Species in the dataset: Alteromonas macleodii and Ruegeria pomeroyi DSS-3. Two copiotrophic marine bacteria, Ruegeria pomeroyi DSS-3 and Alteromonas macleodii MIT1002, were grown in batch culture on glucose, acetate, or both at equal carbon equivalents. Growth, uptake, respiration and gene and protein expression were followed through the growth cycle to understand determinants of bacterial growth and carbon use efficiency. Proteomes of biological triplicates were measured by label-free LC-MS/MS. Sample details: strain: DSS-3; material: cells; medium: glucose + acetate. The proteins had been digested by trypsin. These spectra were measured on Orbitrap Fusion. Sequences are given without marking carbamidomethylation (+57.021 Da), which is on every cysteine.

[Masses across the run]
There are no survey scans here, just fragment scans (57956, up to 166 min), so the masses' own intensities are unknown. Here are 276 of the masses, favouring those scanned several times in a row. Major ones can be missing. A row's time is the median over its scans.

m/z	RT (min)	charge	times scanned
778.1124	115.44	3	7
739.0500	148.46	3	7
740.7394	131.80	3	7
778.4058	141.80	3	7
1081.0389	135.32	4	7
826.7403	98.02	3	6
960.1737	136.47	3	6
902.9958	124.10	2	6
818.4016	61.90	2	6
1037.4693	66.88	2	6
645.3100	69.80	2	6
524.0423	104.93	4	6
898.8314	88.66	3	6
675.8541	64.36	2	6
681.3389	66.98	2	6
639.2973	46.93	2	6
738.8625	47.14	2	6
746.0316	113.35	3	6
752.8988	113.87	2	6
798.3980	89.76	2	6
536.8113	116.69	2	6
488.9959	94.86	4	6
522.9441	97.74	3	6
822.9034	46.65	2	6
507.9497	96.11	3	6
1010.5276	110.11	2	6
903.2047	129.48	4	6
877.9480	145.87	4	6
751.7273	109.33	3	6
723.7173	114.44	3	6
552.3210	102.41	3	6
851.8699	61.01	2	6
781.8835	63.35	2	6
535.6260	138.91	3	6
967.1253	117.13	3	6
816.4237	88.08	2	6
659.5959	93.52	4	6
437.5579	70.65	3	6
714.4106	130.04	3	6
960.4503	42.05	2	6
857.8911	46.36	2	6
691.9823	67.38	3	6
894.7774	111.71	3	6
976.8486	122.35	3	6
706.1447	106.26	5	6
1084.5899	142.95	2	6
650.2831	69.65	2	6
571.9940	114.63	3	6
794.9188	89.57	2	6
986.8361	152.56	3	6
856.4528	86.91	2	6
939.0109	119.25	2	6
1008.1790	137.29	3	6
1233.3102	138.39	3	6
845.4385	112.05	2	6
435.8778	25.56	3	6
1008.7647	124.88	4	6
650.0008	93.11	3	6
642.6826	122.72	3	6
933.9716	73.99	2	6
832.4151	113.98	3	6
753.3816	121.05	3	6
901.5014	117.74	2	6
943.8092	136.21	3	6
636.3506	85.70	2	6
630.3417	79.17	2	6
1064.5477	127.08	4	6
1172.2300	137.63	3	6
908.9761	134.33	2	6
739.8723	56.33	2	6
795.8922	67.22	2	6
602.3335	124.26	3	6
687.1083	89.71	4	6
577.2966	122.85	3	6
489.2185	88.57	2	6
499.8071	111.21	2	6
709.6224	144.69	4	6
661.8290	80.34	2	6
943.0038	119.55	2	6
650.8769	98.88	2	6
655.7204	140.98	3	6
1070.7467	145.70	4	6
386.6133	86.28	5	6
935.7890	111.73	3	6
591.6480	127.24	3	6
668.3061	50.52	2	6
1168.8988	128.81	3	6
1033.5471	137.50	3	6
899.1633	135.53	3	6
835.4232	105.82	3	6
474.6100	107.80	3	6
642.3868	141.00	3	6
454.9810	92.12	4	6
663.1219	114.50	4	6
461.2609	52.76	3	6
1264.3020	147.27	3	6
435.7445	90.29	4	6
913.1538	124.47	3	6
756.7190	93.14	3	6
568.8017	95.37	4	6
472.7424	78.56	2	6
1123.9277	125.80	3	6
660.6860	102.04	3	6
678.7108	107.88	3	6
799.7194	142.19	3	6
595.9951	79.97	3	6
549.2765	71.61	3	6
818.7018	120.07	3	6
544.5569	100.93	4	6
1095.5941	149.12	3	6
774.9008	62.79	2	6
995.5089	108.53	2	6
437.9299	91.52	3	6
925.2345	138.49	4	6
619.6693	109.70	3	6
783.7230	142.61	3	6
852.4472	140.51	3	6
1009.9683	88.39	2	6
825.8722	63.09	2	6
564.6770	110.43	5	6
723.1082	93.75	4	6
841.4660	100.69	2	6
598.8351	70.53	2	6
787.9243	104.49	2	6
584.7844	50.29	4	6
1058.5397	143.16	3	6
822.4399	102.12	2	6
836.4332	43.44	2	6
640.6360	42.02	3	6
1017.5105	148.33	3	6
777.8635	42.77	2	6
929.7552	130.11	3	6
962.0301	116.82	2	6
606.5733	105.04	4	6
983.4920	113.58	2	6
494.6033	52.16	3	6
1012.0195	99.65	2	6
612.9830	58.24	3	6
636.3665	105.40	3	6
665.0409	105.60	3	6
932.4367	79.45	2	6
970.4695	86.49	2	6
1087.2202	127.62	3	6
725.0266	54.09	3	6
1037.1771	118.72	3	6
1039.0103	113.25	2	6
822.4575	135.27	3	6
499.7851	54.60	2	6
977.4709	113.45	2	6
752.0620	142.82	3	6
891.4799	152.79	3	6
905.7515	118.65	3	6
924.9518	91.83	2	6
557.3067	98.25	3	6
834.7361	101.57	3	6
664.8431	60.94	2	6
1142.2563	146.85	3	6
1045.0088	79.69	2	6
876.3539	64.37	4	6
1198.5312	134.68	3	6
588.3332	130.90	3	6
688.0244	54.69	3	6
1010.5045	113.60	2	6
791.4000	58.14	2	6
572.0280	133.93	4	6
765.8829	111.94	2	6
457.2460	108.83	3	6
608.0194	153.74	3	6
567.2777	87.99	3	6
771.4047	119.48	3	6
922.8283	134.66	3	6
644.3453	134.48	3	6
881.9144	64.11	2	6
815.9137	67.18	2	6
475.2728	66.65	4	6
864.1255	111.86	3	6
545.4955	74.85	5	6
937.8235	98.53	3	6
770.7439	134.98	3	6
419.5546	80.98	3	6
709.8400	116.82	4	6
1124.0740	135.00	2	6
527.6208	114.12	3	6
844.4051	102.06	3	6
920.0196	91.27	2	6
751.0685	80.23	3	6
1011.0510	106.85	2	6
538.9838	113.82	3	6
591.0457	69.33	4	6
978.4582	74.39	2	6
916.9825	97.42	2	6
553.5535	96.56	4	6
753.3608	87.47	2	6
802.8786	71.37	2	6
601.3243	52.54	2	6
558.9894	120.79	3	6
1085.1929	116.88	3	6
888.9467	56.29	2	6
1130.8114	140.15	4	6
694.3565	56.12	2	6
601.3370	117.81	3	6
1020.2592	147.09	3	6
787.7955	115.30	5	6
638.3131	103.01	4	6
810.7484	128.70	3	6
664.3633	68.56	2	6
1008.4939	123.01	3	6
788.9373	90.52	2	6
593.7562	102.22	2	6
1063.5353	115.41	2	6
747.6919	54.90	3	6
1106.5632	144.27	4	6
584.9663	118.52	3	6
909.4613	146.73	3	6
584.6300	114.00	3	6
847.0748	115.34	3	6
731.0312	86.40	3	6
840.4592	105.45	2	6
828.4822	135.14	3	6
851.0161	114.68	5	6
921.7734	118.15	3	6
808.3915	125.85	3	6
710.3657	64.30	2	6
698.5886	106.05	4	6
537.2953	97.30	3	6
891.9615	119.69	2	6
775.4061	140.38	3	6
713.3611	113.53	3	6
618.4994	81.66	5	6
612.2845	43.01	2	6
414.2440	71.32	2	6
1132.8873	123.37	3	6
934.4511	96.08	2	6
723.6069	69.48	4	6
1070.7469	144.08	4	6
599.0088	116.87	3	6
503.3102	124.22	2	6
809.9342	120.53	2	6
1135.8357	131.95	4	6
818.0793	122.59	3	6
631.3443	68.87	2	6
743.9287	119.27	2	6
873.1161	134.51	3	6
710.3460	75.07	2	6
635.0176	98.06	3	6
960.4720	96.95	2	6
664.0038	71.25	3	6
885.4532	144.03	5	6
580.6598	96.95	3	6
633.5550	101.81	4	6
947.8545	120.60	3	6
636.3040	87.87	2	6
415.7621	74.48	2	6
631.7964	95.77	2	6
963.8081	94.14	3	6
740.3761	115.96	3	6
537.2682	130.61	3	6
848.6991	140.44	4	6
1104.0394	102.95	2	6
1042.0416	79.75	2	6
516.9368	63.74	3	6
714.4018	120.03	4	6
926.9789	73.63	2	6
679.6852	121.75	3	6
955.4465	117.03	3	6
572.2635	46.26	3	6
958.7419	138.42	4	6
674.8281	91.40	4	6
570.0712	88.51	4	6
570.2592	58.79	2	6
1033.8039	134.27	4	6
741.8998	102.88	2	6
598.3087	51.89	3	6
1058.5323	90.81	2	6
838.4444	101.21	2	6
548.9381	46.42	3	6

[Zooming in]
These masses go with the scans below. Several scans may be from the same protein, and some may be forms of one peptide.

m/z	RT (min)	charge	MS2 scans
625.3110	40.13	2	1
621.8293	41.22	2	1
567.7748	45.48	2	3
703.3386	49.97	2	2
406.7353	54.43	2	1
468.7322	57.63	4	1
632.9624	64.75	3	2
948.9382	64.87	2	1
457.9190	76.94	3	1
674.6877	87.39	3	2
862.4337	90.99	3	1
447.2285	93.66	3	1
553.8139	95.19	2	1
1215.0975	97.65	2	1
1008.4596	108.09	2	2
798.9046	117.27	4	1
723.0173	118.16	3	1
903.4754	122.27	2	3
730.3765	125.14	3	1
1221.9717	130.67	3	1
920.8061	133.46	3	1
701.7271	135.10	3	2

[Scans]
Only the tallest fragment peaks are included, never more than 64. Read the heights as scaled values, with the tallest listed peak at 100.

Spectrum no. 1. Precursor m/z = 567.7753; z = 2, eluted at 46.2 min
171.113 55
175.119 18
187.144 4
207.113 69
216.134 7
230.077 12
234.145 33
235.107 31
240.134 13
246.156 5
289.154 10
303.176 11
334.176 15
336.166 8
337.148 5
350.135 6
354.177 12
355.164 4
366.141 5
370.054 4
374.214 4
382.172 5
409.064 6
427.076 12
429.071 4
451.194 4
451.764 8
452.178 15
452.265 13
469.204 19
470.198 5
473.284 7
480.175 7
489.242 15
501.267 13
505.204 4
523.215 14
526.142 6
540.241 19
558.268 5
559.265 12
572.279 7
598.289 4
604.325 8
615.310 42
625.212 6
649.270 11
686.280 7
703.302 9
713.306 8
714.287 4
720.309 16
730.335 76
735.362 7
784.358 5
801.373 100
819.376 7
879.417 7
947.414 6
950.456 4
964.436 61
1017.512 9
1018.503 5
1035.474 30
Assignments: no assignments
Possible sequences: none found

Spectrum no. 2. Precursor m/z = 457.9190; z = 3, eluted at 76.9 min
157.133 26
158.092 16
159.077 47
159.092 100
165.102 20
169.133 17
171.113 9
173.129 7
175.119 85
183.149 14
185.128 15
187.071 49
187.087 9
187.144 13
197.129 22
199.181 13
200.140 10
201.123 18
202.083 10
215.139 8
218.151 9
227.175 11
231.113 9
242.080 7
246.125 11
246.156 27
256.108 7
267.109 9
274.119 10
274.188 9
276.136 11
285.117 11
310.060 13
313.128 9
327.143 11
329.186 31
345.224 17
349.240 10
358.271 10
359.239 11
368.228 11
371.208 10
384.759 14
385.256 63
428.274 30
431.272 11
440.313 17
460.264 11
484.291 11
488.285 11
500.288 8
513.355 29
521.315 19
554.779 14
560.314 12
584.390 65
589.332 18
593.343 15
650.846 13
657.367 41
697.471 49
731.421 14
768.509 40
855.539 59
Assignments: 175.119 -> y1+, 385.256 -> y3+, 513.355 -> y4+, 584.390 -> y5+, 697.471 -> y6+, 349.240 -> y6++, 768.509 -> y7+, 384.759 -> y7++, 855.539 -> y8+, 428.274 -> y8++, 521.315 -> y9++, 593.343 -> y11++, 187.071 -> b2+, 158.092 -> y1-NH3+, 368.228 -> y3-NH3+, 159.077 -> a2+, 157.133 -> int(AL-CO), 185.128 -> int(AL), 200.140 -> int(AK), 246.125 -> int(SW-CO), 256.108 -> int(SW-H2O), 274.119 -> int(SW), 159.092 -> imm(W)
Possible sequences:
- ADGSWSALAKPLR: very high, 99%
Source protein: S-adenosylmethionine:tRNA ribosyltransferase-isomerase (queA, Q5LRA3)

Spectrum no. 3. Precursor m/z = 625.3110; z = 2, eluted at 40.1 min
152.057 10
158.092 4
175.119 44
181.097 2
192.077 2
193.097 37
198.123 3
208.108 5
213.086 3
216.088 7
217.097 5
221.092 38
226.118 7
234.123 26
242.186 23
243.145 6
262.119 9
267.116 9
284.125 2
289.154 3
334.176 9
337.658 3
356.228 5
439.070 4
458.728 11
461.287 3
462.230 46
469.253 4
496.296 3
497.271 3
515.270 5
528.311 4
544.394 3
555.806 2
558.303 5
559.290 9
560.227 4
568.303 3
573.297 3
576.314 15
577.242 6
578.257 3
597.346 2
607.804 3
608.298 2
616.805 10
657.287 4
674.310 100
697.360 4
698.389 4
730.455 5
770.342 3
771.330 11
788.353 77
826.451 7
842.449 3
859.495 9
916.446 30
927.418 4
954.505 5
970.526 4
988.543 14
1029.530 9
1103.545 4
Assignments: 175.119 -> y1+, 462.230 -> y4+, 674.310 -> y6+, 337.658 -> y6++, 788.353 -> y7+, 916.446 -> y8+, 458.728 -> y8++, 1029.530 -> y9+, 515.270 -> y9++, 221.092 -> b2+, 334.176 -> b3+, 576.314 -> b5+, 158.092 -> y1-NH3+, 560.227 -> y5-NH3+, 657.287 -> y6-NH3+, 770.342 -> y7-H2O+, 771.330 -> y7-NH3+, 558.303 -> b5-H2O+, 559.290 -> b5-NH3+, 193.097 -> a2+, 213.086 -> int(PD), 242.186 -> int(LK), 243.145 -> int(KN), 284.125 -> int(PDA), 356.228 -> int(LKN)
Possible sequences:
- GYLKNPDATDR: very high, 99%
Source protein: 3-methylmercaptopropionyl-CoA ligase (SPO0677, Q5LVM3)
Probable co-eluting peptide: MYQQTTALHR, 2+, precursor 624.81. Ions: 496.296 -> y4+, 597.346 -> y5+, 698.389 -> y6+, 826.451 -> y7+, 954.505 -> y8+

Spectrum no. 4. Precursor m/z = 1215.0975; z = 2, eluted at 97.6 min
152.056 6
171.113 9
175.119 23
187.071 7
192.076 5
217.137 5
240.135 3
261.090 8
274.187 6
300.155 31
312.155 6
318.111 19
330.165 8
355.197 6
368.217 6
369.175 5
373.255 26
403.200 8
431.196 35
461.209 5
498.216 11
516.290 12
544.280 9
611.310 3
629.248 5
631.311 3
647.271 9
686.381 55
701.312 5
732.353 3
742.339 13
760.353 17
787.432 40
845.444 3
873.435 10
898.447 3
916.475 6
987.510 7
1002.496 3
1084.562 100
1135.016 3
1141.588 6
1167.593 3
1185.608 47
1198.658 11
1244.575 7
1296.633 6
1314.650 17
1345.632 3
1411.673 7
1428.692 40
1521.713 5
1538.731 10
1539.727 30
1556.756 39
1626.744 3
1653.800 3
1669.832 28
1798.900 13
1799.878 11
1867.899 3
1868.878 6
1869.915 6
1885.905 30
Assignments: 175.119 -> y1+, 274.187 -> y2+, 373.255 -> y3+, 686.381 -> y6+, 787.432 -> y7+, 916.475 -> y8+, 987.510 -> y9+, 1084.562 -> y10+, 1185.608 -> y11+, 1314.650 -> y12+, 1428.692 -> y13+, 1556.756 -> y14+, 1669.832 -> y15+, 1885.905 -> y17+, 171.113 -> b2+, 300.155 -> b3+, 431.196 -> b4+, 544.280 -> b5+, 631.311 -> b6+, 760.353 -> b7+, 873.435 -> b8+, 1244.575 -> b11+, 1345.632 -> b12+, 1167.593 -> y11-H2O+, 1296.633 -> y12-H2O+, 1411.673 -> y13-NH3+, 1538.731 -> y14-H2O+, 1539.727 -> y14-NH3+, 1867.899 -> y17-H2O+, 1868.878 -> y17-NH3+, 742.339 -> b7-H2O+, 403.200 -> a4+, 732.353 -> a7+, 845.444 -> a8+, 187.071 -> int(GE), 261.090 -> int(EM), 312.155 -> int(ISE-H2O), 318.111 -> int(GEM), 330.165 -> int(ISE), 461.209 -> int(EMIS)
Possible sequences:
- LGEMISEIQNETPAETPTDVVR: very high, 99%
Source protein: Ribbon-helix-helix protein CopG domain-containing protein (SPO0881, Q5LV21)

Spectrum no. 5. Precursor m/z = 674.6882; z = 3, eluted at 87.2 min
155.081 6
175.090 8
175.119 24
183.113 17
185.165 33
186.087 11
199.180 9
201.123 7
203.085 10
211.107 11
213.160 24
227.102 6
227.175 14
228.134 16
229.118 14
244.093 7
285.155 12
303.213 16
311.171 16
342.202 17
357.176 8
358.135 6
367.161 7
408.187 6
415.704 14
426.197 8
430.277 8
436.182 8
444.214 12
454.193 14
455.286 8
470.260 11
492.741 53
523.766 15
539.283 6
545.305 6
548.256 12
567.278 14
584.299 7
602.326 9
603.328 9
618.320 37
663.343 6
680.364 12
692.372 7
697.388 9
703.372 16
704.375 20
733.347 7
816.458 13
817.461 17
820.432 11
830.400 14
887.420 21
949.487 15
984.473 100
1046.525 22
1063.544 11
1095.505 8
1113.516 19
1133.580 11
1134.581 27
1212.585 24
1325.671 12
Assignments: 175.119 -> y1+, 303.213 -> y2+, 618.320 -> y5+, 733.347 -> y6+, 830.400 -> y7+, 415.704 -> y7++, 887.420 -> y8+, 444.214 -> y8++, 984.473 -> y9+, 492.741 -> y9++, 1113.516 -> y10+, 1212.585 -> y11+, 1325.671 -> y12+, 663.343 -> y12++, 228.134 -> b2+, 285.155 -> b3+, 584.299 -> b6+, 697.388 -> b7+, 1095.505 -> y10-H2O+, 548.256 -> y10-H2O++, 211.107 -> b2-NH3+, 454.193 -> b5-NH3+, 567.278 -> b6-NH3+, 680.364 -> b7-NH3+, 155.081 -> int(PG), 185.165 -> int(IV-CO), 199.180 -> int(LL-CO), 201.123 -> int(DL-CO), 213.160 -> int(IV), 227.102 -> int(EP), 227.175 -> int(LL), 229.118 -> int(DL), 244.093 -> int(GAD), 342.202 -> int(DLL), 357.176 -> int(GADL), 358.135 -> int(NGAD), 367.161 -> int(PGPD), 455.286 -> int(DLLI)
Possible sequences:
- LNGADLLIVEPGPDGEEKR: very high, 99%
Source protein: Ribbon-helix-helix protein CopG domain-containing protein (SPO0881, Q5LV21)

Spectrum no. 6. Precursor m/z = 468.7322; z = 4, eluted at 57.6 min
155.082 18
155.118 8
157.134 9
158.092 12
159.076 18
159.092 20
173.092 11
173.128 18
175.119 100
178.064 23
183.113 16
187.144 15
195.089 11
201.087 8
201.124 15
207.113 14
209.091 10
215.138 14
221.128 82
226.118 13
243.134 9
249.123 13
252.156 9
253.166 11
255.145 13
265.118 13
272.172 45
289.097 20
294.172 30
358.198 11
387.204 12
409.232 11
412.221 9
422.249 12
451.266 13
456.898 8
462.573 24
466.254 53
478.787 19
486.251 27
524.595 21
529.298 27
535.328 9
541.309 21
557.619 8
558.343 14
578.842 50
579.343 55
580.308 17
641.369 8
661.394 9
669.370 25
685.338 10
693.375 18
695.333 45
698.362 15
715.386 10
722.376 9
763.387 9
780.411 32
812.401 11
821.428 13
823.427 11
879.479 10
Assignments: 175.119 -> y1+, 272.172 -> y2+, 409.232 -> y3+, 466.254 -> y4+, 693.375 -> y6+, 780.411 -> y7+, 879.479 -> y8+, 289.097 -> b2+, 158.092 -> y1-NH3+, 255.145 -> y2-NH3+, 763.387 -> y7-NH3+, 159.092 -> imm(W)
Possible sequences:
- CQVQHGPWVSNLGHPR: very high, 99%
Source protein: Metallo-beta-lactamase domain-containing protein (SPO1237, Q5LU21)

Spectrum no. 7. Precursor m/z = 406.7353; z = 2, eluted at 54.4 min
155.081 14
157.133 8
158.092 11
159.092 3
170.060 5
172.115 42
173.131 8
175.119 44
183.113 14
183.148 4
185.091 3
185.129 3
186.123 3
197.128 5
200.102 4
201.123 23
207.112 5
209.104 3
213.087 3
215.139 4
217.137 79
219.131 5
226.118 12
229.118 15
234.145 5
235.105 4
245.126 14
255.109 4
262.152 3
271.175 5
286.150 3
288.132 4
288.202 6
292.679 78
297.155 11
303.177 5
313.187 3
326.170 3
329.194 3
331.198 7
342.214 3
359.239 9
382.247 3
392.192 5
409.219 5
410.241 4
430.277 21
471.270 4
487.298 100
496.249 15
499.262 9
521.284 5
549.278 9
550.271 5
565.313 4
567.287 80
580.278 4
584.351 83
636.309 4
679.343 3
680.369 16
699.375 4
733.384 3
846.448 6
Assignments: 175.119 -> y1+, 288.202 -> y2+, 359.239 -> y3+, 430.277 -> y4+, 487.298 -> y5+, 584.351 -> y6+, 292.679 -> y6++, 699.375 -> y7+, 229.118 -> b2+, 326.170 -> b3+, 158.092 -> y1-NH3+, 271.175 -> y2-NH3+, 342.214 -> y3-NH3+, 201.123 -> a2+, 155.081 -> int(PG), 157.133 -> int(AL-CO), 185.091 -> int(DP-CO), 185.129 -> int(AL), 200.102 -> int(GAA), 213.087 -> int(DP), 226.118 -> int(PGA), 297.155 -> int(PGAA), 313.187 -> int(GAAL), 410.241 -> int(PGAAL)
Possible sequences:
- IDPGAALR: very high, 99%
Source protein: Uncharacterized protein (SPO0348, Q5LXE2)
Probable co-eluting peptide: MIASFSR, 2+, precursor 406.21. Ions: 262.152 -> y2+, 409.219 -> y3+, 496.249 -> y4+, 550.271 -> b5+, 567.287 -> y5+, 680.369 -> y6+

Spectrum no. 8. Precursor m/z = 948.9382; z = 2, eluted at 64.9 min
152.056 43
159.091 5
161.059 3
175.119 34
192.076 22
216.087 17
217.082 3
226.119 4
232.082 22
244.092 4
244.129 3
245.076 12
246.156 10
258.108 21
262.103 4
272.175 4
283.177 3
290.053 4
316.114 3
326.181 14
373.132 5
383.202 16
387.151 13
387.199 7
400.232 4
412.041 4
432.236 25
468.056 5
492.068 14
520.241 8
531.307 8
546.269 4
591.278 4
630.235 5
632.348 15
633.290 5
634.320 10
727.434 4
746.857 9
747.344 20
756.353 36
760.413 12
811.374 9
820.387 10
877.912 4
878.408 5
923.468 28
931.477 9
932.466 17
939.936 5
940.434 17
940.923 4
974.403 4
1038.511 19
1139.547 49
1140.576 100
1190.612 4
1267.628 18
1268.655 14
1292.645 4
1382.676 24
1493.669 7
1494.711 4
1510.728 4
Assignments: 175.119 -> y1+, 246.156 -> y2+, 432.236 -> y3+, 531.307 -> y4+, 632.348 -> y5+, 760.413 -> y6+, 923.468 -> y7+, 1038.511 -> y8+, 1139.547 -> y9+, 1267.628 -> y10+, 634.320 -> y10++, 1382.676 -> y11+, 1510.728 -> y12+, 820.387 -> y13++, 877.912 -> y14++, 258.108 -> b3+, 387.151 -> b4+, 630.235 -> b6+, 974.403 -> b9+, 746.857 -> y12-H2O++, 747.344 -> y12-NH3++, 811.374 -> y13-H2O++, 939.936 -> precursor-H2O++, 940.434 -> precursor-NH3++, 217.082 -> int(TD), 244.092 -> int(QD), 244.129 -> int(DK), 245.076 -> int(DE), 316.114 -> int(ADE), 373.132 -> int(DEQ), 159.091 -> imm(W), 878.408 -> y14++ isotope
Possible sequences:
- AADEQDKTDYQTVWAR: very high, 99%
Source protein: S-adenosylmethionine:tRNA ribosyltransferase-isomerase (queA, Q5LRA3)

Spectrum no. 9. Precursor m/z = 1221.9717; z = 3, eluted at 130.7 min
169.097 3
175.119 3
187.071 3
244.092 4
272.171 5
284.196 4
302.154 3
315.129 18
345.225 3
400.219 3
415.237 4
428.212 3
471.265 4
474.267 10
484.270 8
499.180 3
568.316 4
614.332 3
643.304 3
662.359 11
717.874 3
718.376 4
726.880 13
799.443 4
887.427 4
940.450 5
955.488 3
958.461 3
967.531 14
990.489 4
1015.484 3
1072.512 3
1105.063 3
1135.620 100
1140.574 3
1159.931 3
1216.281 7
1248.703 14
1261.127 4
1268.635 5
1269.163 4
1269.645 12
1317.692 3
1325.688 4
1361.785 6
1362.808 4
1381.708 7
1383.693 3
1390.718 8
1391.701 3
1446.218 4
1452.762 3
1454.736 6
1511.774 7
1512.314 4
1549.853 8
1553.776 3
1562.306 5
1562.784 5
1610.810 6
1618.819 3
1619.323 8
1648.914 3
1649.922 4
Assignments: no assignments
Possible sequences: no confident match

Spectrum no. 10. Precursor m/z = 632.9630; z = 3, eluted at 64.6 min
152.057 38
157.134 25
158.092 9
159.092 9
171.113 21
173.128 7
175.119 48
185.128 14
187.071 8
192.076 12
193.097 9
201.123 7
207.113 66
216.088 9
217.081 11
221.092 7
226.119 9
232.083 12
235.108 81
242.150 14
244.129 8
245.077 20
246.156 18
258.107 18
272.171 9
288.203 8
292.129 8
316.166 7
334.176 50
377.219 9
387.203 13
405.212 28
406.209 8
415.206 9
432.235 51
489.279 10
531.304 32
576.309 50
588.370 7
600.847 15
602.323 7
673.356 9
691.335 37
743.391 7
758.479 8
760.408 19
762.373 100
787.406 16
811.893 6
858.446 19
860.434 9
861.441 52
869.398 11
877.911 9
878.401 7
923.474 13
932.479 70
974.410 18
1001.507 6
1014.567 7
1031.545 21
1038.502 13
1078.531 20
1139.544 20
Same neutral mass as scan 8, at another charge and at about the same time. Shared peaks include scan 8's y2+, y3+, y4+, y6+, y7+, y8+, y9+ and y14++.
Assignments: 175.119 -> y1+, 246.156 -> y2+, 432.235 -> y3+, 531.304 -> y4+, 760.408 -> y6+, 923.474 -> y7+, 1038.502 -> y8+, 1139.544 -> y9+, 877.911 -> y14++, 258.107 -> b3+, 974.410 -> b9+, 158.092 -> y1-NH3+, 415.206 -> y3-NH3+, 743.391 -> y6-NH3+, 869.398 -> y14-NH3++, 387.203 -> int(TVW), 159.092 -> imm(W)
Possible sequences:
- AADEQDKTDYQTVWAR: very high, 99%
Source protein: S-adenosylmethionine:tRNA ribosyltransferase-isomerase (queA, Q5LRA3)
Probable co-eluting peptide: ALGYANAQDIAR, 2+, precursor 631.83. Ions: 185.128 -> b2+, 242.150 -> b3+, 405.212 -> b4+, 602.323 -> y5+, 787.406 -> y7+, 858.446 -> y8+, 1078.531 -> y10+

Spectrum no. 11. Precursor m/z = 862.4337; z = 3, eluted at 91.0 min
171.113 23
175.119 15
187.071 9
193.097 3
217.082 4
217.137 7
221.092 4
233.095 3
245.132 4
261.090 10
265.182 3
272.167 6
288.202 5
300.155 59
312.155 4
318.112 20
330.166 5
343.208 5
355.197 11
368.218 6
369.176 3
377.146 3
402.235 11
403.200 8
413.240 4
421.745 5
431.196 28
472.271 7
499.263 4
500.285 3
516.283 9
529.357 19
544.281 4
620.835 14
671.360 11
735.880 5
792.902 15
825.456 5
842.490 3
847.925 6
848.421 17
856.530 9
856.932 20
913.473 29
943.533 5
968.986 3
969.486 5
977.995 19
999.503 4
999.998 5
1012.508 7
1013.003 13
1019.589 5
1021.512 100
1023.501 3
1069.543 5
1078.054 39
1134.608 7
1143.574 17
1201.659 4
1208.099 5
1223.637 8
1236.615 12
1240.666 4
Against scan 4, the neutral mass is about 156.10 Da heavier. The peaks in common include scan 4's b2+, b3+, b4+, b5+ and y1+. Moved by the same mass: scan 4's y3+ to 529.357 (y4+ here), y6+ to 842.490 (y7+ here), y7+ to 943.533 (y8+ here), y10+ to 1240.666 (y11+ here).
Assignments: 175.119 -> y1+, 529.357 -> y4+, 265.182 -> y4++, 842.490 -> y7+, 421.745 -> y7++, 943.533 -> y8+, 472.271 -> y8++, 1240.666 -> y11+, 620.835 -> y11++, 671.360 -> y12++, 735.880 -> y13++, 792.902 -> y14++, 856.932 -> y15++, 913.473 -> y16++, 977.995 -> y17++, 1021.512 -> y18++, 1078.054 -> y19++, 1143.574 -> y20++, 1208.099 -> y21++, 1236.615 -> y22++, 171.113 -> b2+, 300.155 -> b3+, 431.196 -> b4+, 544.281 -> b5+, 825.456 -> y7-NH3+, 1223.637 -> y11-NH3+, 847.925 -> y15-H2O++, 848.421 -> y15-NH3++, 968.986 -> y17-H2O++, 969.486 -> y17-NH3++, 1012.508 -> y18-H2O++, 1013.003 -> y18-NH3++, 1069.543 -> y19-NH3++, 403.200 -> a4+, 516.283 -> a5+, 187.071 -> int(GE), 217.082 -> int(SE), 217.137 -> int(MI-CO), 233.095 -> int(EM-CO), 245.132 -> int(MI), 261.090 -> int(EM), 312.155 -> int(ISE-H2O), 318.112 -> int(GEM), 330.166 -> int(ISE)
Possible sequences:
- LGEMISEIQNETPAETPTDVVRR: very high, 99%
Source protein: Ribbon-helix-helix protein CopG domain-containing protein (SPO0881, Q5LV21)

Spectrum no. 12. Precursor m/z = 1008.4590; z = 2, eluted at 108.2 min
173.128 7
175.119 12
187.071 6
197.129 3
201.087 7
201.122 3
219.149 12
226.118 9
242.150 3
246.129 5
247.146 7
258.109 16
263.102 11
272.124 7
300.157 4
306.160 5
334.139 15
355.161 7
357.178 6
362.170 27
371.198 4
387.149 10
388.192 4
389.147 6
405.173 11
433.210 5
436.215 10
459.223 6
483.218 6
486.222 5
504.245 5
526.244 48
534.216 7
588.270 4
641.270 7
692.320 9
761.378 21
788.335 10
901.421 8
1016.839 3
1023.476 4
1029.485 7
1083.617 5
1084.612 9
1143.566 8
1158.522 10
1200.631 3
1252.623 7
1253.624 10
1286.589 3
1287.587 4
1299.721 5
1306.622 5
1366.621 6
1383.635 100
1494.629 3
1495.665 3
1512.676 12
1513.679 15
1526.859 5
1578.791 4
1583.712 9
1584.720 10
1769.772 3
Assignments: 175.119 -> y1+, 306.160 -> y2+, 526.244 -> y4+, 641.270 -> y5+, 788.335 -> y6+, 901.421 -> y7+, 1029.485 -> y8+, 1158.522 -> y9+, 1286.589 -> y10+, 1383.635 -> y11+, 692.320 -> y11++, 1512.676 -> y12+, 1583.712 -> y13+, 1769.772 -> y15+, 247.146 -> b2+, 362.170 -> b3+, 433.210 -> b4+, 504.245 -> b5+, 219.149 -> a2+, 187.071 -> int(DA), 201.087 -> int(AE), 226.118 -> int(PQ), 242.150 -> int(QL), 258.109 -> int(QE), 263.102 -> int(FD), 272.124 -> int(AAE), 334.139 -> int(FDA), 355.161 -> int(EPQ), 387.149 -> int(DAAE), 405.173 -> int(FDAA), 483.218 -> int(PQEQ), 1287.587 -> y10+ isotope, 1513.679 -> y12+ isotope, 1584.720 -> y13+ isotope
Possible sequences:
- VFDAAEPQEQLFDGYMR: very high, 99%
Source protein: Uncharacterized protein (SPO0348, Q5LXE2)

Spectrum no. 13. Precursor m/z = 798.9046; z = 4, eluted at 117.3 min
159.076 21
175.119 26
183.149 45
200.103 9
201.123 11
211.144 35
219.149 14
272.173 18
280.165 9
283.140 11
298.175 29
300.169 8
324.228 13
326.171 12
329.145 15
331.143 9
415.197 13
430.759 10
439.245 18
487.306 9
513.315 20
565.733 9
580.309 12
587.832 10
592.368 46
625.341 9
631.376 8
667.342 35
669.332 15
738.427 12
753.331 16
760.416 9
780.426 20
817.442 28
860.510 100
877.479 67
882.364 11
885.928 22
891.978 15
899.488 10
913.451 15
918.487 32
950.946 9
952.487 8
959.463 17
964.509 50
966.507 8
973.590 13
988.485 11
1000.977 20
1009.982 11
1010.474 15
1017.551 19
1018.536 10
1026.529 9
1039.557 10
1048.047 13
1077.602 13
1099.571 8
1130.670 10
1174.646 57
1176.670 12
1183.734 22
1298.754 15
Assignments: 175.119 -> y1+, 580.309 -> y4+, 667.342 -> y5+, 780.426 -> y6+, 877.479 -> y7+, 439.245 -> y7++, 964.509 -> y8+, 1077.602 -> y9+, 1174.646 -> y10+, 587.832 -> y10++, 159.076 -> b2+, 885.928 -> b16++, 959.463 -> b17++, 1009.982 -> b18++, 329.145 -> b4-H2O+, 950.946 -> b17-NH3++, 1000.977 -> b18-H2O++, 280.165 -> int(PLS-H2O), 283.140 -> int(PAN), 298.175 -> int(PLS)
Possible sequences:
- TGSTIYDQHLDRTPANFTPLSPLSYIER: high, 90%
Source protein: 3-methylmercaptopropionyl-CoA ligase (SPO0677, Q5LVM3)

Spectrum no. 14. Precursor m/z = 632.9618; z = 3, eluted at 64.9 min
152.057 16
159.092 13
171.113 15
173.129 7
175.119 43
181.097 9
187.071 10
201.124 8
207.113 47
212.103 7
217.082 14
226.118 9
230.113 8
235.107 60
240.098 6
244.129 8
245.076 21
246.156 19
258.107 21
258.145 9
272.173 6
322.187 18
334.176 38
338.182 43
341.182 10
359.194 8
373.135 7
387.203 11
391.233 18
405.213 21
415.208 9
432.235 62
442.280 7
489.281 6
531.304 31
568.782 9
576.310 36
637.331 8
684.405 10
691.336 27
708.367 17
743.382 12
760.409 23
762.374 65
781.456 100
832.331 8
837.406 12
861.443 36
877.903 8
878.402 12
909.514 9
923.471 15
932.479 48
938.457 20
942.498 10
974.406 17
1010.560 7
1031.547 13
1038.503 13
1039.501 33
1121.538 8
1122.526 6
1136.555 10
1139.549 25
The same neutral mass as scan 8, at another charge and at about the same time. Shared peaks include scan 8's y2+, y3+, y4+, y6+, y7+, y8+, y9+ and y14++.
Assignments: 175.119 -> y1+, 246.156 -> y2+, 432.235 -> y3+, 531.304 -> y4+, 760.409 -> y6+, 923.471 -> y7+, 1038.503 -> y8+, 1139.549 -> y9+, 877.903 -> y14++, 258.107 -> b3+, 974.406 -> b9+, 415.208 -> y3-NH3+, 743.382 -> y6-NH3+, 1121.538 -> y9-H2O+, 1122.526 -> y9-NH3+, 240.098 -> b3-H2O+, 230.113 -> a3+, 373.135 -> int(DEQ), 387.203 -> int(TVW), 159.092 -> imm(W), 878.402 -> y14++ isotope
Possible sequences:
- AADEQDKTDYQTVWAR: very high, 99%
Source protein: S-adenosylmethionine:tRNA ribosyltransferase-isomerase (queA, Q5LRA3)

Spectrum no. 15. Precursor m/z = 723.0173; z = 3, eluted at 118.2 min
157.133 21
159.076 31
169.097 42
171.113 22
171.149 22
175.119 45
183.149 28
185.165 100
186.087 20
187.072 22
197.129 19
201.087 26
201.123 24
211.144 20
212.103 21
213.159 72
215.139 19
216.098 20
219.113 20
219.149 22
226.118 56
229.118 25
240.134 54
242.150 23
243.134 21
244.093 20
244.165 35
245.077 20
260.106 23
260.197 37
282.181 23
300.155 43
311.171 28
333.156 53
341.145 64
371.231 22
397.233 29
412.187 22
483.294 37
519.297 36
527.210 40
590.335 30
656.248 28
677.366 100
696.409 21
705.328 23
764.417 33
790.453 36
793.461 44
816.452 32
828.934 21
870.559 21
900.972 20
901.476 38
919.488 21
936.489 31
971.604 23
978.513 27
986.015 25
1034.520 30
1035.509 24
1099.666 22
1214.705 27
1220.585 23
Assignments: 260.197 -> y2+, 519.297 -> y4+, 590.335 -> y5+, 677.366 -> y6+, 790.453 -> y7+, 919.488 -> y8+, 1034.520 -> y9+, 1220.585 -> y11+, 219.113 -> b2+, 333.156 -> b3+, 371.231 -> y3-NH3+, 901.476 -> y8-H2O+, 705.328 -> b6-NH3+, 341.145 -> int(PQD), 527.210 -> int(PQDAD), 656.248 -> int(PQDADE)
Possible sequences:
- FANFLEPQDADELSAMQLK: very high, 99%
Source protein: Type II/IV secretion system protein, TadC subfamily (SPO3092, Q5LNW1)

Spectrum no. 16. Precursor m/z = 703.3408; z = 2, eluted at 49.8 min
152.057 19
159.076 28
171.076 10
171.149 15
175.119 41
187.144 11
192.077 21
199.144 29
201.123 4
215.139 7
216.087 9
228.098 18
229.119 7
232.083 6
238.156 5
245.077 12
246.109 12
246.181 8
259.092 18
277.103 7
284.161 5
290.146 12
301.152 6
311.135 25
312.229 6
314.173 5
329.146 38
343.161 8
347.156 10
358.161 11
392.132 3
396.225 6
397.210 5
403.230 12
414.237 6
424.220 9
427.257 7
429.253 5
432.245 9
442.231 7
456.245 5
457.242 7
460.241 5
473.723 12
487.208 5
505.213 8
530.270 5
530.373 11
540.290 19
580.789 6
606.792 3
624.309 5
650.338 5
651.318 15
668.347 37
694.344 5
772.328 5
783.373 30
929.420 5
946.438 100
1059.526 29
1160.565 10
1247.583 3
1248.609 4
Assignments: 175.119 -> y1+, 290.146 -> y2+, 403.230 -> y3+, 540.290 -> y4+, 668.347 -> y5+, 783.373 -> y6+, 946.438 -> y7+, 473.723 -> y7++, 1059.526 -> y8+, 1160.565 -> y9+, 580.789 -> y9++, 624.309 -> y10++, 159.076 -> b2+, 246.109 -> b3+, 347.156 -> b4+, 460.241 -> b5+, 650.338 -> y5-H2O+, 651.318 -> y5-NH3+, 228.098 -> b3-H2O+, 329.146 -> b4-H2O+, 442.231 -> b5-H2O+, 432.245 -> a5+, 187.144 -> int(TI-CO), 201.123 -> int(LD-CO), 215.139 -> int(TI), 229.119 -> int(LD)
Possible sequences:
- TGSTIYDQHLDR: very high, 99%
Source protein: 3-methylmercaptopropionyl-CoA ligase (SPO0677, Q5LVM3)

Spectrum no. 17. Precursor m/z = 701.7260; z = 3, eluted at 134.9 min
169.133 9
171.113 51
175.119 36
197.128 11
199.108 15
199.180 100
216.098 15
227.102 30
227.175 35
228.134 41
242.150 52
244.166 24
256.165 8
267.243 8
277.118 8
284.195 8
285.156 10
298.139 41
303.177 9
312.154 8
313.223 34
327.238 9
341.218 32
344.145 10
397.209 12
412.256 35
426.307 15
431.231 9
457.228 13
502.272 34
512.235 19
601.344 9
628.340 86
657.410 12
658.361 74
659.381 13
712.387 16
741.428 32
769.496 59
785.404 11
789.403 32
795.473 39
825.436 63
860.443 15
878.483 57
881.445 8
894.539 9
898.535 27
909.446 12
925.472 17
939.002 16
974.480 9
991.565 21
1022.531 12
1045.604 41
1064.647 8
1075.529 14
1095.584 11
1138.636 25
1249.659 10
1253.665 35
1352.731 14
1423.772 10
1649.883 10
Assignments: 175.119 -> y1+, 628.340 -> y5+, 741.428 -> y6+, 878.483 -> y7+, 991.565 -> y8+, 1138.636 -> y9+, 1253.665 -> y10+, 1352.731 -> y11+, 1423.772 -> y12+, 712.387 -> y12++, 825.436 -> y14++, 939.002 -> y17++, 227.175 -> b2+, 284.195 -> b3+, 341.218 -> b4+, 431.231 -> y7-NH3++, 199.180 -> a2+, 313.223 -> a4+, 228.134 -> int(LGG), 298.139 -> int(PEA), 397.209 -> int(GLPE), 512.235 -> int(PEAVD)
Possible sequences:
- ILGGLPEAVDFLHLPNLER: very high, 99%
Source protein: Uncharacterized protein (SPO0348, Q5LXE2)
Probable co-eluting peptide: ILDDISQLMTNAMGVAQGAR, 3+, precursor 702.02. Ions: 303.177 -> y3+, 457.228 -> b4+, 502.272 -> y5+, 601.344 -> y6+, 658.361 -> y7+, 785.404 -> b7+, 789.403 -> y8+, 860.443 -> y9+, 974.480 -> y10+, 1075.529 -> y11+

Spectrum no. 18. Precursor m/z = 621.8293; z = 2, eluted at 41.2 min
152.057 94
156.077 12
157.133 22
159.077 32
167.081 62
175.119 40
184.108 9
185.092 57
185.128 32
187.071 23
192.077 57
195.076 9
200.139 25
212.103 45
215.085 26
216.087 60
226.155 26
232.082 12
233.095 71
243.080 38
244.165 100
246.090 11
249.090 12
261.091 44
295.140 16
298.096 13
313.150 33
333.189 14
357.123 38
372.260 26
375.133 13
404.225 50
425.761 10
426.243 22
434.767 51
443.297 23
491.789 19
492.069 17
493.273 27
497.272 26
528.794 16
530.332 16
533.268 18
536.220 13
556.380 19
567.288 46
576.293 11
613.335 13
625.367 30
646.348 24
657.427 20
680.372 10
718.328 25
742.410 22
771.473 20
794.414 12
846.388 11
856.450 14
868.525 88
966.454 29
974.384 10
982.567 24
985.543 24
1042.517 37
Assignments: 244.165 -> y2+, 372.260 -> y3+, 443.297 -> y4+, 556.380 -> y5+, 657.427 -> y6+, 771.473 -> y7+, 868.525 -> y8+, 434.767 -> y8++, 982.567 -> y9+, 491.789 -> y9++, 261.091 -> b2+, 375.133 -> b3+, 226.155 -> y2-H2O+, 425.761 -> y8-H2O++, 243.080 -> b2-H2O+, 357.123 -> b3-H2O+, 233.095 -> a2+, 295.140 -> int(PNT-H2O), 313.150 -> int(PNT), 497.272 -> int(PNTLA), 625.367 -> int(PNTLAK)
Possible sequences:
- EMNPNTLAKPK: very high, 99%
Source protein: Type II/IV secretion system protein, TadC subfamily (SPO3092, Q5LNW1)
Probable co-eluting peptide: DAGQNNDGKGDNLYAASR, 3+, precursor 622.62. Ions: 175.119 -> y1+, 187.071 -> b2+, 333.189 -> y3+, 404.225 -> y4+, 567.288 -> y5+, 680.372 -> y6+, 794.414 -> y7+

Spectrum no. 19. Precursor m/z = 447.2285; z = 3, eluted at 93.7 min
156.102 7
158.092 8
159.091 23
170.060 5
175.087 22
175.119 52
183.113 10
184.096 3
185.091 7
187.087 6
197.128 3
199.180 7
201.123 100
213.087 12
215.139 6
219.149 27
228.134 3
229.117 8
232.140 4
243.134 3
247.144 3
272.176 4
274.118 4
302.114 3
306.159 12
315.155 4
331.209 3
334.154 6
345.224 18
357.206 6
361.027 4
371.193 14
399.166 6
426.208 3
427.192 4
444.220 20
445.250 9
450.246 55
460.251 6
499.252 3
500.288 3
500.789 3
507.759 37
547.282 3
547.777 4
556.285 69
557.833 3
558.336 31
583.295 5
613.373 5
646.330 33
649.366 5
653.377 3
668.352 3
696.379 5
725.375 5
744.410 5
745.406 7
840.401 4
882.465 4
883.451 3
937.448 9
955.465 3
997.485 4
Assignments: 175.119 -> y1+, 444.220 -> y4+, 357.206 -> y6++, 450.246 -> y7++, 507.759 -> y8++, 556.285 -> y9++, 371.193 -> y9+++, 229.117 -> b2+, 158.092 -> y1-NH3+, 426.208 -> y4-H2O+, 427.192 -> y4-NH3+, 696.379 -> y6-NH3+, 882.465 -> y7-NH3+, 997.485 -> y8-NH3+, 547.282 -> y9-H2O++, 547.777 -> y9-NH3++, 201.123 -> a2+, 185.091 -> int(PD-CO), 213.087 -> int(PD), 274.118 -> int(DW-CO), 302.114 -> int(DW), 399.166 -> int(PDW), 668.352 -> int(PDWLR), 159.091 -> imm(W)
Possible sequences:
- DLPDWLRPGDR: very high, 99%
Source protein: S-adenosylmethionine:tRNA ribosyltransferase-isomerase (queA, Q5LRA3)

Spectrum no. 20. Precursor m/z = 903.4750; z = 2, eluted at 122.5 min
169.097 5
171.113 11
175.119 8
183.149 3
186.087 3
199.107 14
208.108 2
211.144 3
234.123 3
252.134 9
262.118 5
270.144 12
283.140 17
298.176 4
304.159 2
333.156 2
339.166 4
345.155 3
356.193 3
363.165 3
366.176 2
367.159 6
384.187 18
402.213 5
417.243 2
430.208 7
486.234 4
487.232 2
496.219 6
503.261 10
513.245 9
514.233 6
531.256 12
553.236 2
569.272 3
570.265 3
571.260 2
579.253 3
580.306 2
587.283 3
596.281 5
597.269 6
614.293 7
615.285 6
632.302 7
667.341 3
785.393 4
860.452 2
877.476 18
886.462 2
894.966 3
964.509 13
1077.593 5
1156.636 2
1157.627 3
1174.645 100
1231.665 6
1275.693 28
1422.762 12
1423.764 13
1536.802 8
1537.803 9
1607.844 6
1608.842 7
Compared with scan 13, the neutral mass is about 1386.65 Da lighter. Recurring here: that scan's y1+, y4+, y5+, y7+, y8+, y9+ and y10+.
Assignments: 175.119 -> y1+, 304.159 -> y2+, 417.243 -> y3+, 580.306 -> y4+, 667.341 -> y5+, 877.476 -> y7+, 964.509 -> y8+, 1077.593 -> y9+, 1174.645 -> y10+, 1275.693 -> y11+, 1422.762 -> y12+, 1536.802 -> y13+, 1607.844 -> y14+, 199.107 -> b2+, 270.144 -> b3+, 384.187 -> b4+, 531.256 -> b5+, 632.302 -> b6+, 860.452 -> y7-NH3+, 1156.636 -> y10-H2O+, 1157.627 -> y10-NH3+, 252.134 -> b3-H2O+, 366.176 -> b4-H2O+, 367.159 -> b4-NH3+, 513.245 -> b5-H2O+, 514.233 -> b5-NH3+, 614.293 -> b6-H2O+, 171.113 -> a2+, 356.193 -> a4+, 503.261 -> a5+, 894.966 -> precursor-NH3++, 169.097 -> int(PA), 183.149 -> int(PL-CO), 186.087 -> int(AN), 211.144 -> int(PL), 234.123 -> int(NF-CO), 262.118 -> int(NF), 283.140 -> int(PAN), 298.176 -> int(PLS), 333.156 -> int(ANF), 345.155 -> int(NFT-H2O), 363.165 -> int(NFT), 430.208 -> int(PANF), 1423.764 -> y12+ isotope, 1537.803 -> y13+ isotope, 1608.842 -> y14+ isotope
Possible sequences:
- TPANFTPLSPLSYIER: very high, 99%
Source protein: 3-methylmercaptopropionyl-CoA ligase (SPO0677, Q5LVM3)

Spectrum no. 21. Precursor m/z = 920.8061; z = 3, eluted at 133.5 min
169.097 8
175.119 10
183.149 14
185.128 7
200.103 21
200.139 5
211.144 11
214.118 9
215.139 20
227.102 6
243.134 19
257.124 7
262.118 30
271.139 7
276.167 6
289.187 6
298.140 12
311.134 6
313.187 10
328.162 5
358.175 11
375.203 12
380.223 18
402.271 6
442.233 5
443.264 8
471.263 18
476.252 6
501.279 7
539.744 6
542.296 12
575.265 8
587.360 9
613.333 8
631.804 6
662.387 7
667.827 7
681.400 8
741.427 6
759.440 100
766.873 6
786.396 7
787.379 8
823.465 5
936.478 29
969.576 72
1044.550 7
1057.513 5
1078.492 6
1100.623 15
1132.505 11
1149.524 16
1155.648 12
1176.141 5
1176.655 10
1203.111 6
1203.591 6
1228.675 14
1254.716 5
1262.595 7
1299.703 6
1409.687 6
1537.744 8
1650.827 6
Assignments: 289.187 -> y3+, 402.271 -> y4+, 662.387 -> y6+, 759.440 -> y7+, 380.223 -> y7++, 969.576 -> y9+, 1100.623 -> y10+, 1228.675 -> y12+, 1299.703 -> y13+, 262.118 -> b2+, 375.203 -> b3+, 476.252 -> b4+, 1078.492 -> b10+, 1149.524 -> b11+, 1262.595 -> b12+, 200.139 -> y2-H2O+, 542.296 -> y10-NH3++, 358.175 -> b3-NH3+, 1132.505 -> b11-NH3+, 183.149 -> int(PL-CO), 185.128 -> int(AL), 200.103 -> int(AQ), 211.144 -> int(PL), 215.139 -> int(LT), 257.124 -> int(QAG), 271.139 -> int(AQA), 313.187 -> int(LAQ), 328.162 -> int(AQAG), 471.263 -> int(LPPY), 613.333 -> int(PPYIAA), 681.400 -> int(PLPPYI)
Possible sequences:
- FNLTGPDFDAALAQAGAMPLPPYIAAK: very high, 99%
Source protein: S-adenosylmethionine:tRNA ribosyltransferase-isomerase (queA, Q5LRA3)

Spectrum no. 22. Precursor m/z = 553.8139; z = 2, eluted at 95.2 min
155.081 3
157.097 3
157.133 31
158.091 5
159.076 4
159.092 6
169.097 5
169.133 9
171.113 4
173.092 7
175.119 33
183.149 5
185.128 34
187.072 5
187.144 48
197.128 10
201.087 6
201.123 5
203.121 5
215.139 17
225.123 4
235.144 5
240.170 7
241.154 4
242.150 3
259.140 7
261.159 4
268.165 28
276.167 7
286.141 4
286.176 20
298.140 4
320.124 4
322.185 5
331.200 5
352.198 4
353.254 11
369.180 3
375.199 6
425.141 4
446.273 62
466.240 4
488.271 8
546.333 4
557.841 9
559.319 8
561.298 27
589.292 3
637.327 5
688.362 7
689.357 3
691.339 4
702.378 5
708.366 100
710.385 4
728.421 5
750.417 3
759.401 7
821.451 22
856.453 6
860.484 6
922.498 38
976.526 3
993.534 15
Assignments: 175.119 -> y1+, 276.167 -> y2+, 446.273 -> y4+, 561.298 -> y5+, 708.366 -> y6+, 821.451 -> y7+, 922.498 -> y8+, 993.534 -> y9+, 185.128 -> b2+, 286.176 -> b3+, 546.333 -> b5+, 158.091 -> y1-NH3+, 259.140 -> y2-NH3+, 691.339 -> y6-NH3+, 488.271 -> y9-H2O++, 268.165 -> b3-H2O+, 157.133 -> a2+, 155.081 -> int(AT-H2O), 171.113 -> int(GI), 173.092 -> int(AT), 187.144 -> int(TI-CO), 197.128 -> int(TI-H2O), 215.139 -> int(TI), 261.159 -> int(IF), 286.141 -> int(DGI), 320.124 -> int(FDG)
Possible sequences:
- LATIFDGITR: very high, 99%
Source protein: Enoyl-CoA hydratase/isomerase family protein (SPO3646, Q5LMB7)
Probable co-eluting peptide: DGDHIHLNLSHLPAEALAER, 4+, precursor 552.78. Ions: 375.199 -> y3+, 425.141 -> b4+, 559.319 -> y5+, 688.362 -> y6+, 759.401 -> y7+, 856.453 -> y8+

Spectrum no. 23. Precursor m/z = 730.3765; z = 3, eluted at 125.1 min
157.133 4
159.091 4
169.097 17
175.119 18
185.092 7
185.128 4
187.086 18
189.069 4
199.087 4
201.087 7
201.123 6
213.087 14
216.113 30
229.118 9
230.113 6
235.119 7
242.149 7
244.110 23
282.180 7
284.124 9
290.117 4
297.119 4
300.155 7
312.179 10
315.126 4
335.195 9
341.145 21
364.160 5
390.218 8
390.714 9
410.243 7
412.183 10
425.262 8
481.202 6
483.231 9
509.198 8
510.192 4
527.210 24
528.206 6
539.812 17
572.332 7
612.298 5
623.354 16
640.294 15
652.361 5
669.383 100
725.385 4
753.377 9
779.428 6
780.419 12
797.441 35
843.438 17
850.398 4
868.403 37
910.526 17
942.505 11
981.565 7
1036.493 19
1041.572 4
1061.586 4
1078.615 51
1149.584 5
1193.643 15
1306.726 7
Assignments: 175.119 -> y1+, 312.179 -> y2+, 425.262 -> y3+, 572.332 -> y4+, 669.383 -> y5+, 335.195 -> y5++, 797.441 -> y6+, 910.526 -> y7+, 981.565 -> y8+, 1078.615 -> y9+, 539.812 -> y9++, 1193.643 -> y10+, 1306.726 -> y11+, 244.110 -> b2+, 652.361 -> y5-NH3+, 780.419 -> y6-NH3+, 390.714 -> y6-NH3++, 1061.586 -> y9-NH3+, 216.113 -> a2+, 157.133 -> int(AI-CO), 169.097 -> int(PA), 185.092 -> int(PD-CO), 185.128 -> int(AI), 201.123 -> int(DL-CO), 213.087 -> int(PD), 229.118 -> int(DL), 242.149 -> int(IQ), 282.180 -> int(PAI), 284.124 -> int(DPA), 300.155 -> int(ADL), 341.145 -> int(PDQ), 410.243 -> int(PAIQ), 412.183 -> int(PDQA), 527.210 -> int(PDQAD), 640.294 -> int(PDQADL), 159.091 -> imm(W)
Possible sequences:
- GWPDQADLLDPAIQPFLHR: very high, 99%
Source protein: Uncharacterized protein (SPO0348, Q5LXE2)

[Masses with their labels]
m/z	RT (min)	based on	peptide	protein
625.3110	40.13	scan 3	GYLKNPDATDR	3-methylmercaptopropionyl-CoA ligase (Q5LVM3)
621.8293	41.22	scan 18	EMNPNTLAKPK	Type II/IV secretion system protein, TadC subfamily (Q5LNW1)
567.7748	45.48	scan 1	unknown	-
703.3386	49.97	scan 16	TGSTIYDQHLDR	3-methylmercaptopropionyl-CoA ligase (Q5LVM3)
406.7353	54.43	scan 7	IDPGAALR	Uncharacterized protein (Q5LXE2)
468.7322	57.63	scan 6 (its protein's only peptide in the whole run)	CQVQHGPWVSNLGHPR	Metallo-beta-lactamase domain-containing protein (Q5LU21) (rests on one peptide)
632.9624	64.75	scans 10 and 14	AADEQDKTDYQTVWAR	queA
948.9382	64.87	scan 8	AADEQDKTDYQTVWAR	queA
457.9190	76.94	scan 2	ADGSWSALAKPLR	queA
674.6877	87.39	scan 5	LNGADLLIVEPGPDGEEKR	Ribbon-helix-helix protein CopG domain-containing protein (Q5LV21)
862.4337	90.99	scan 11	LGEMISEIQNETPAETPTDVVRR	Ribbon-helix-helix protein CopG domain-containing protein (Q5LV21)
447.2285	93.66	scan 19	DLPDWLRPGDR	queA
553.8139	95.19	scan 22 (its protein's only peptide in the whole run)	LATIFDGITR	Enoyl-CoA hydratase/isomerase family protein (Q5LMB7) (rests on one peptide)
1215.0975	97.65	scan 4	LGEMISEIQNETPAETPTDVVR	Ribbon-helix-helix protein CopG domain-containing protein (Q5LV21)
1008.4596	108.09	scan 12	VFDAAEPQEQLFDGYMR	Uncharacterized protein (Q5LXE2)
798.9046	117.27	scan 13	TGSTIYDQHLDRTPANFTPLSPLSYIER	3-methylmercaptopropionyl-CoA ligase (Q5LVM3)
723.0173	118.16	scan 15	FANFLEPQDADELSAMQLK	Type II/IV secretion system protein, TadC subfamily (Q5LNW1)
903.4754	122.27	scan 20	TPANFTPLSPLSYIER	3-methylmercaptopropionyl-CoA ligase (Q5LVM3)
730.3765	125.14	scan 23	GWPDQADLLDPAIQPFLHR	Uncharacterized protein (Q5LXE2)
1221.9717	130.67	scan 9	unknown	-
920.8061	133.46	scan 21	FNLTGPDFDAALAQAGAMPLPPYIAAK	queA
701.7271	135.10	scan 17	ILGGLPEAVDFLHLPNLER	Uncharacterized protein (Q5LXE2)

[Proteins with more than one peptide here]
- Scans 2, 8, 10, 14, 19 and 21: 4 peptides of S-adenosylmethionine:tRNA ribosyltransferase-isomerase (queA, Q5LRA3). These scans cover residues 43-53, 92-104, 134-160 and 162-177 of its 349 residues.
- Scans 3, 13, 16 and 20: 4 peptides of 3-methylmercaptopropionyl-CoA ligase (SPO0677, Q5LVM3). These scans cover residues 2-29 and 403-413 of its 542 residues.
- Scans 4, 5 and 11: 3 peptides of Ribbon-helix-helix protein CopG domain-containing protein (SPO0881, Q5LV21). These scans cover residues 18-40 and 53-71 of its 77 residues.
- Scans 7, 12, 17 and 23: 4 peptides of Uncharacterized protein (SPO0348, Q5LXE2). These scans cover residues 135-170, 176-194 and 320-327 of its 374 residues.
- Scans 15 and 18: 2 peptides of Type II/IV secretion system protein, TadC subfamily (SPO3092, Q5LNW1). These scans cover residues 53-63 and 79-97 of its 326 residues.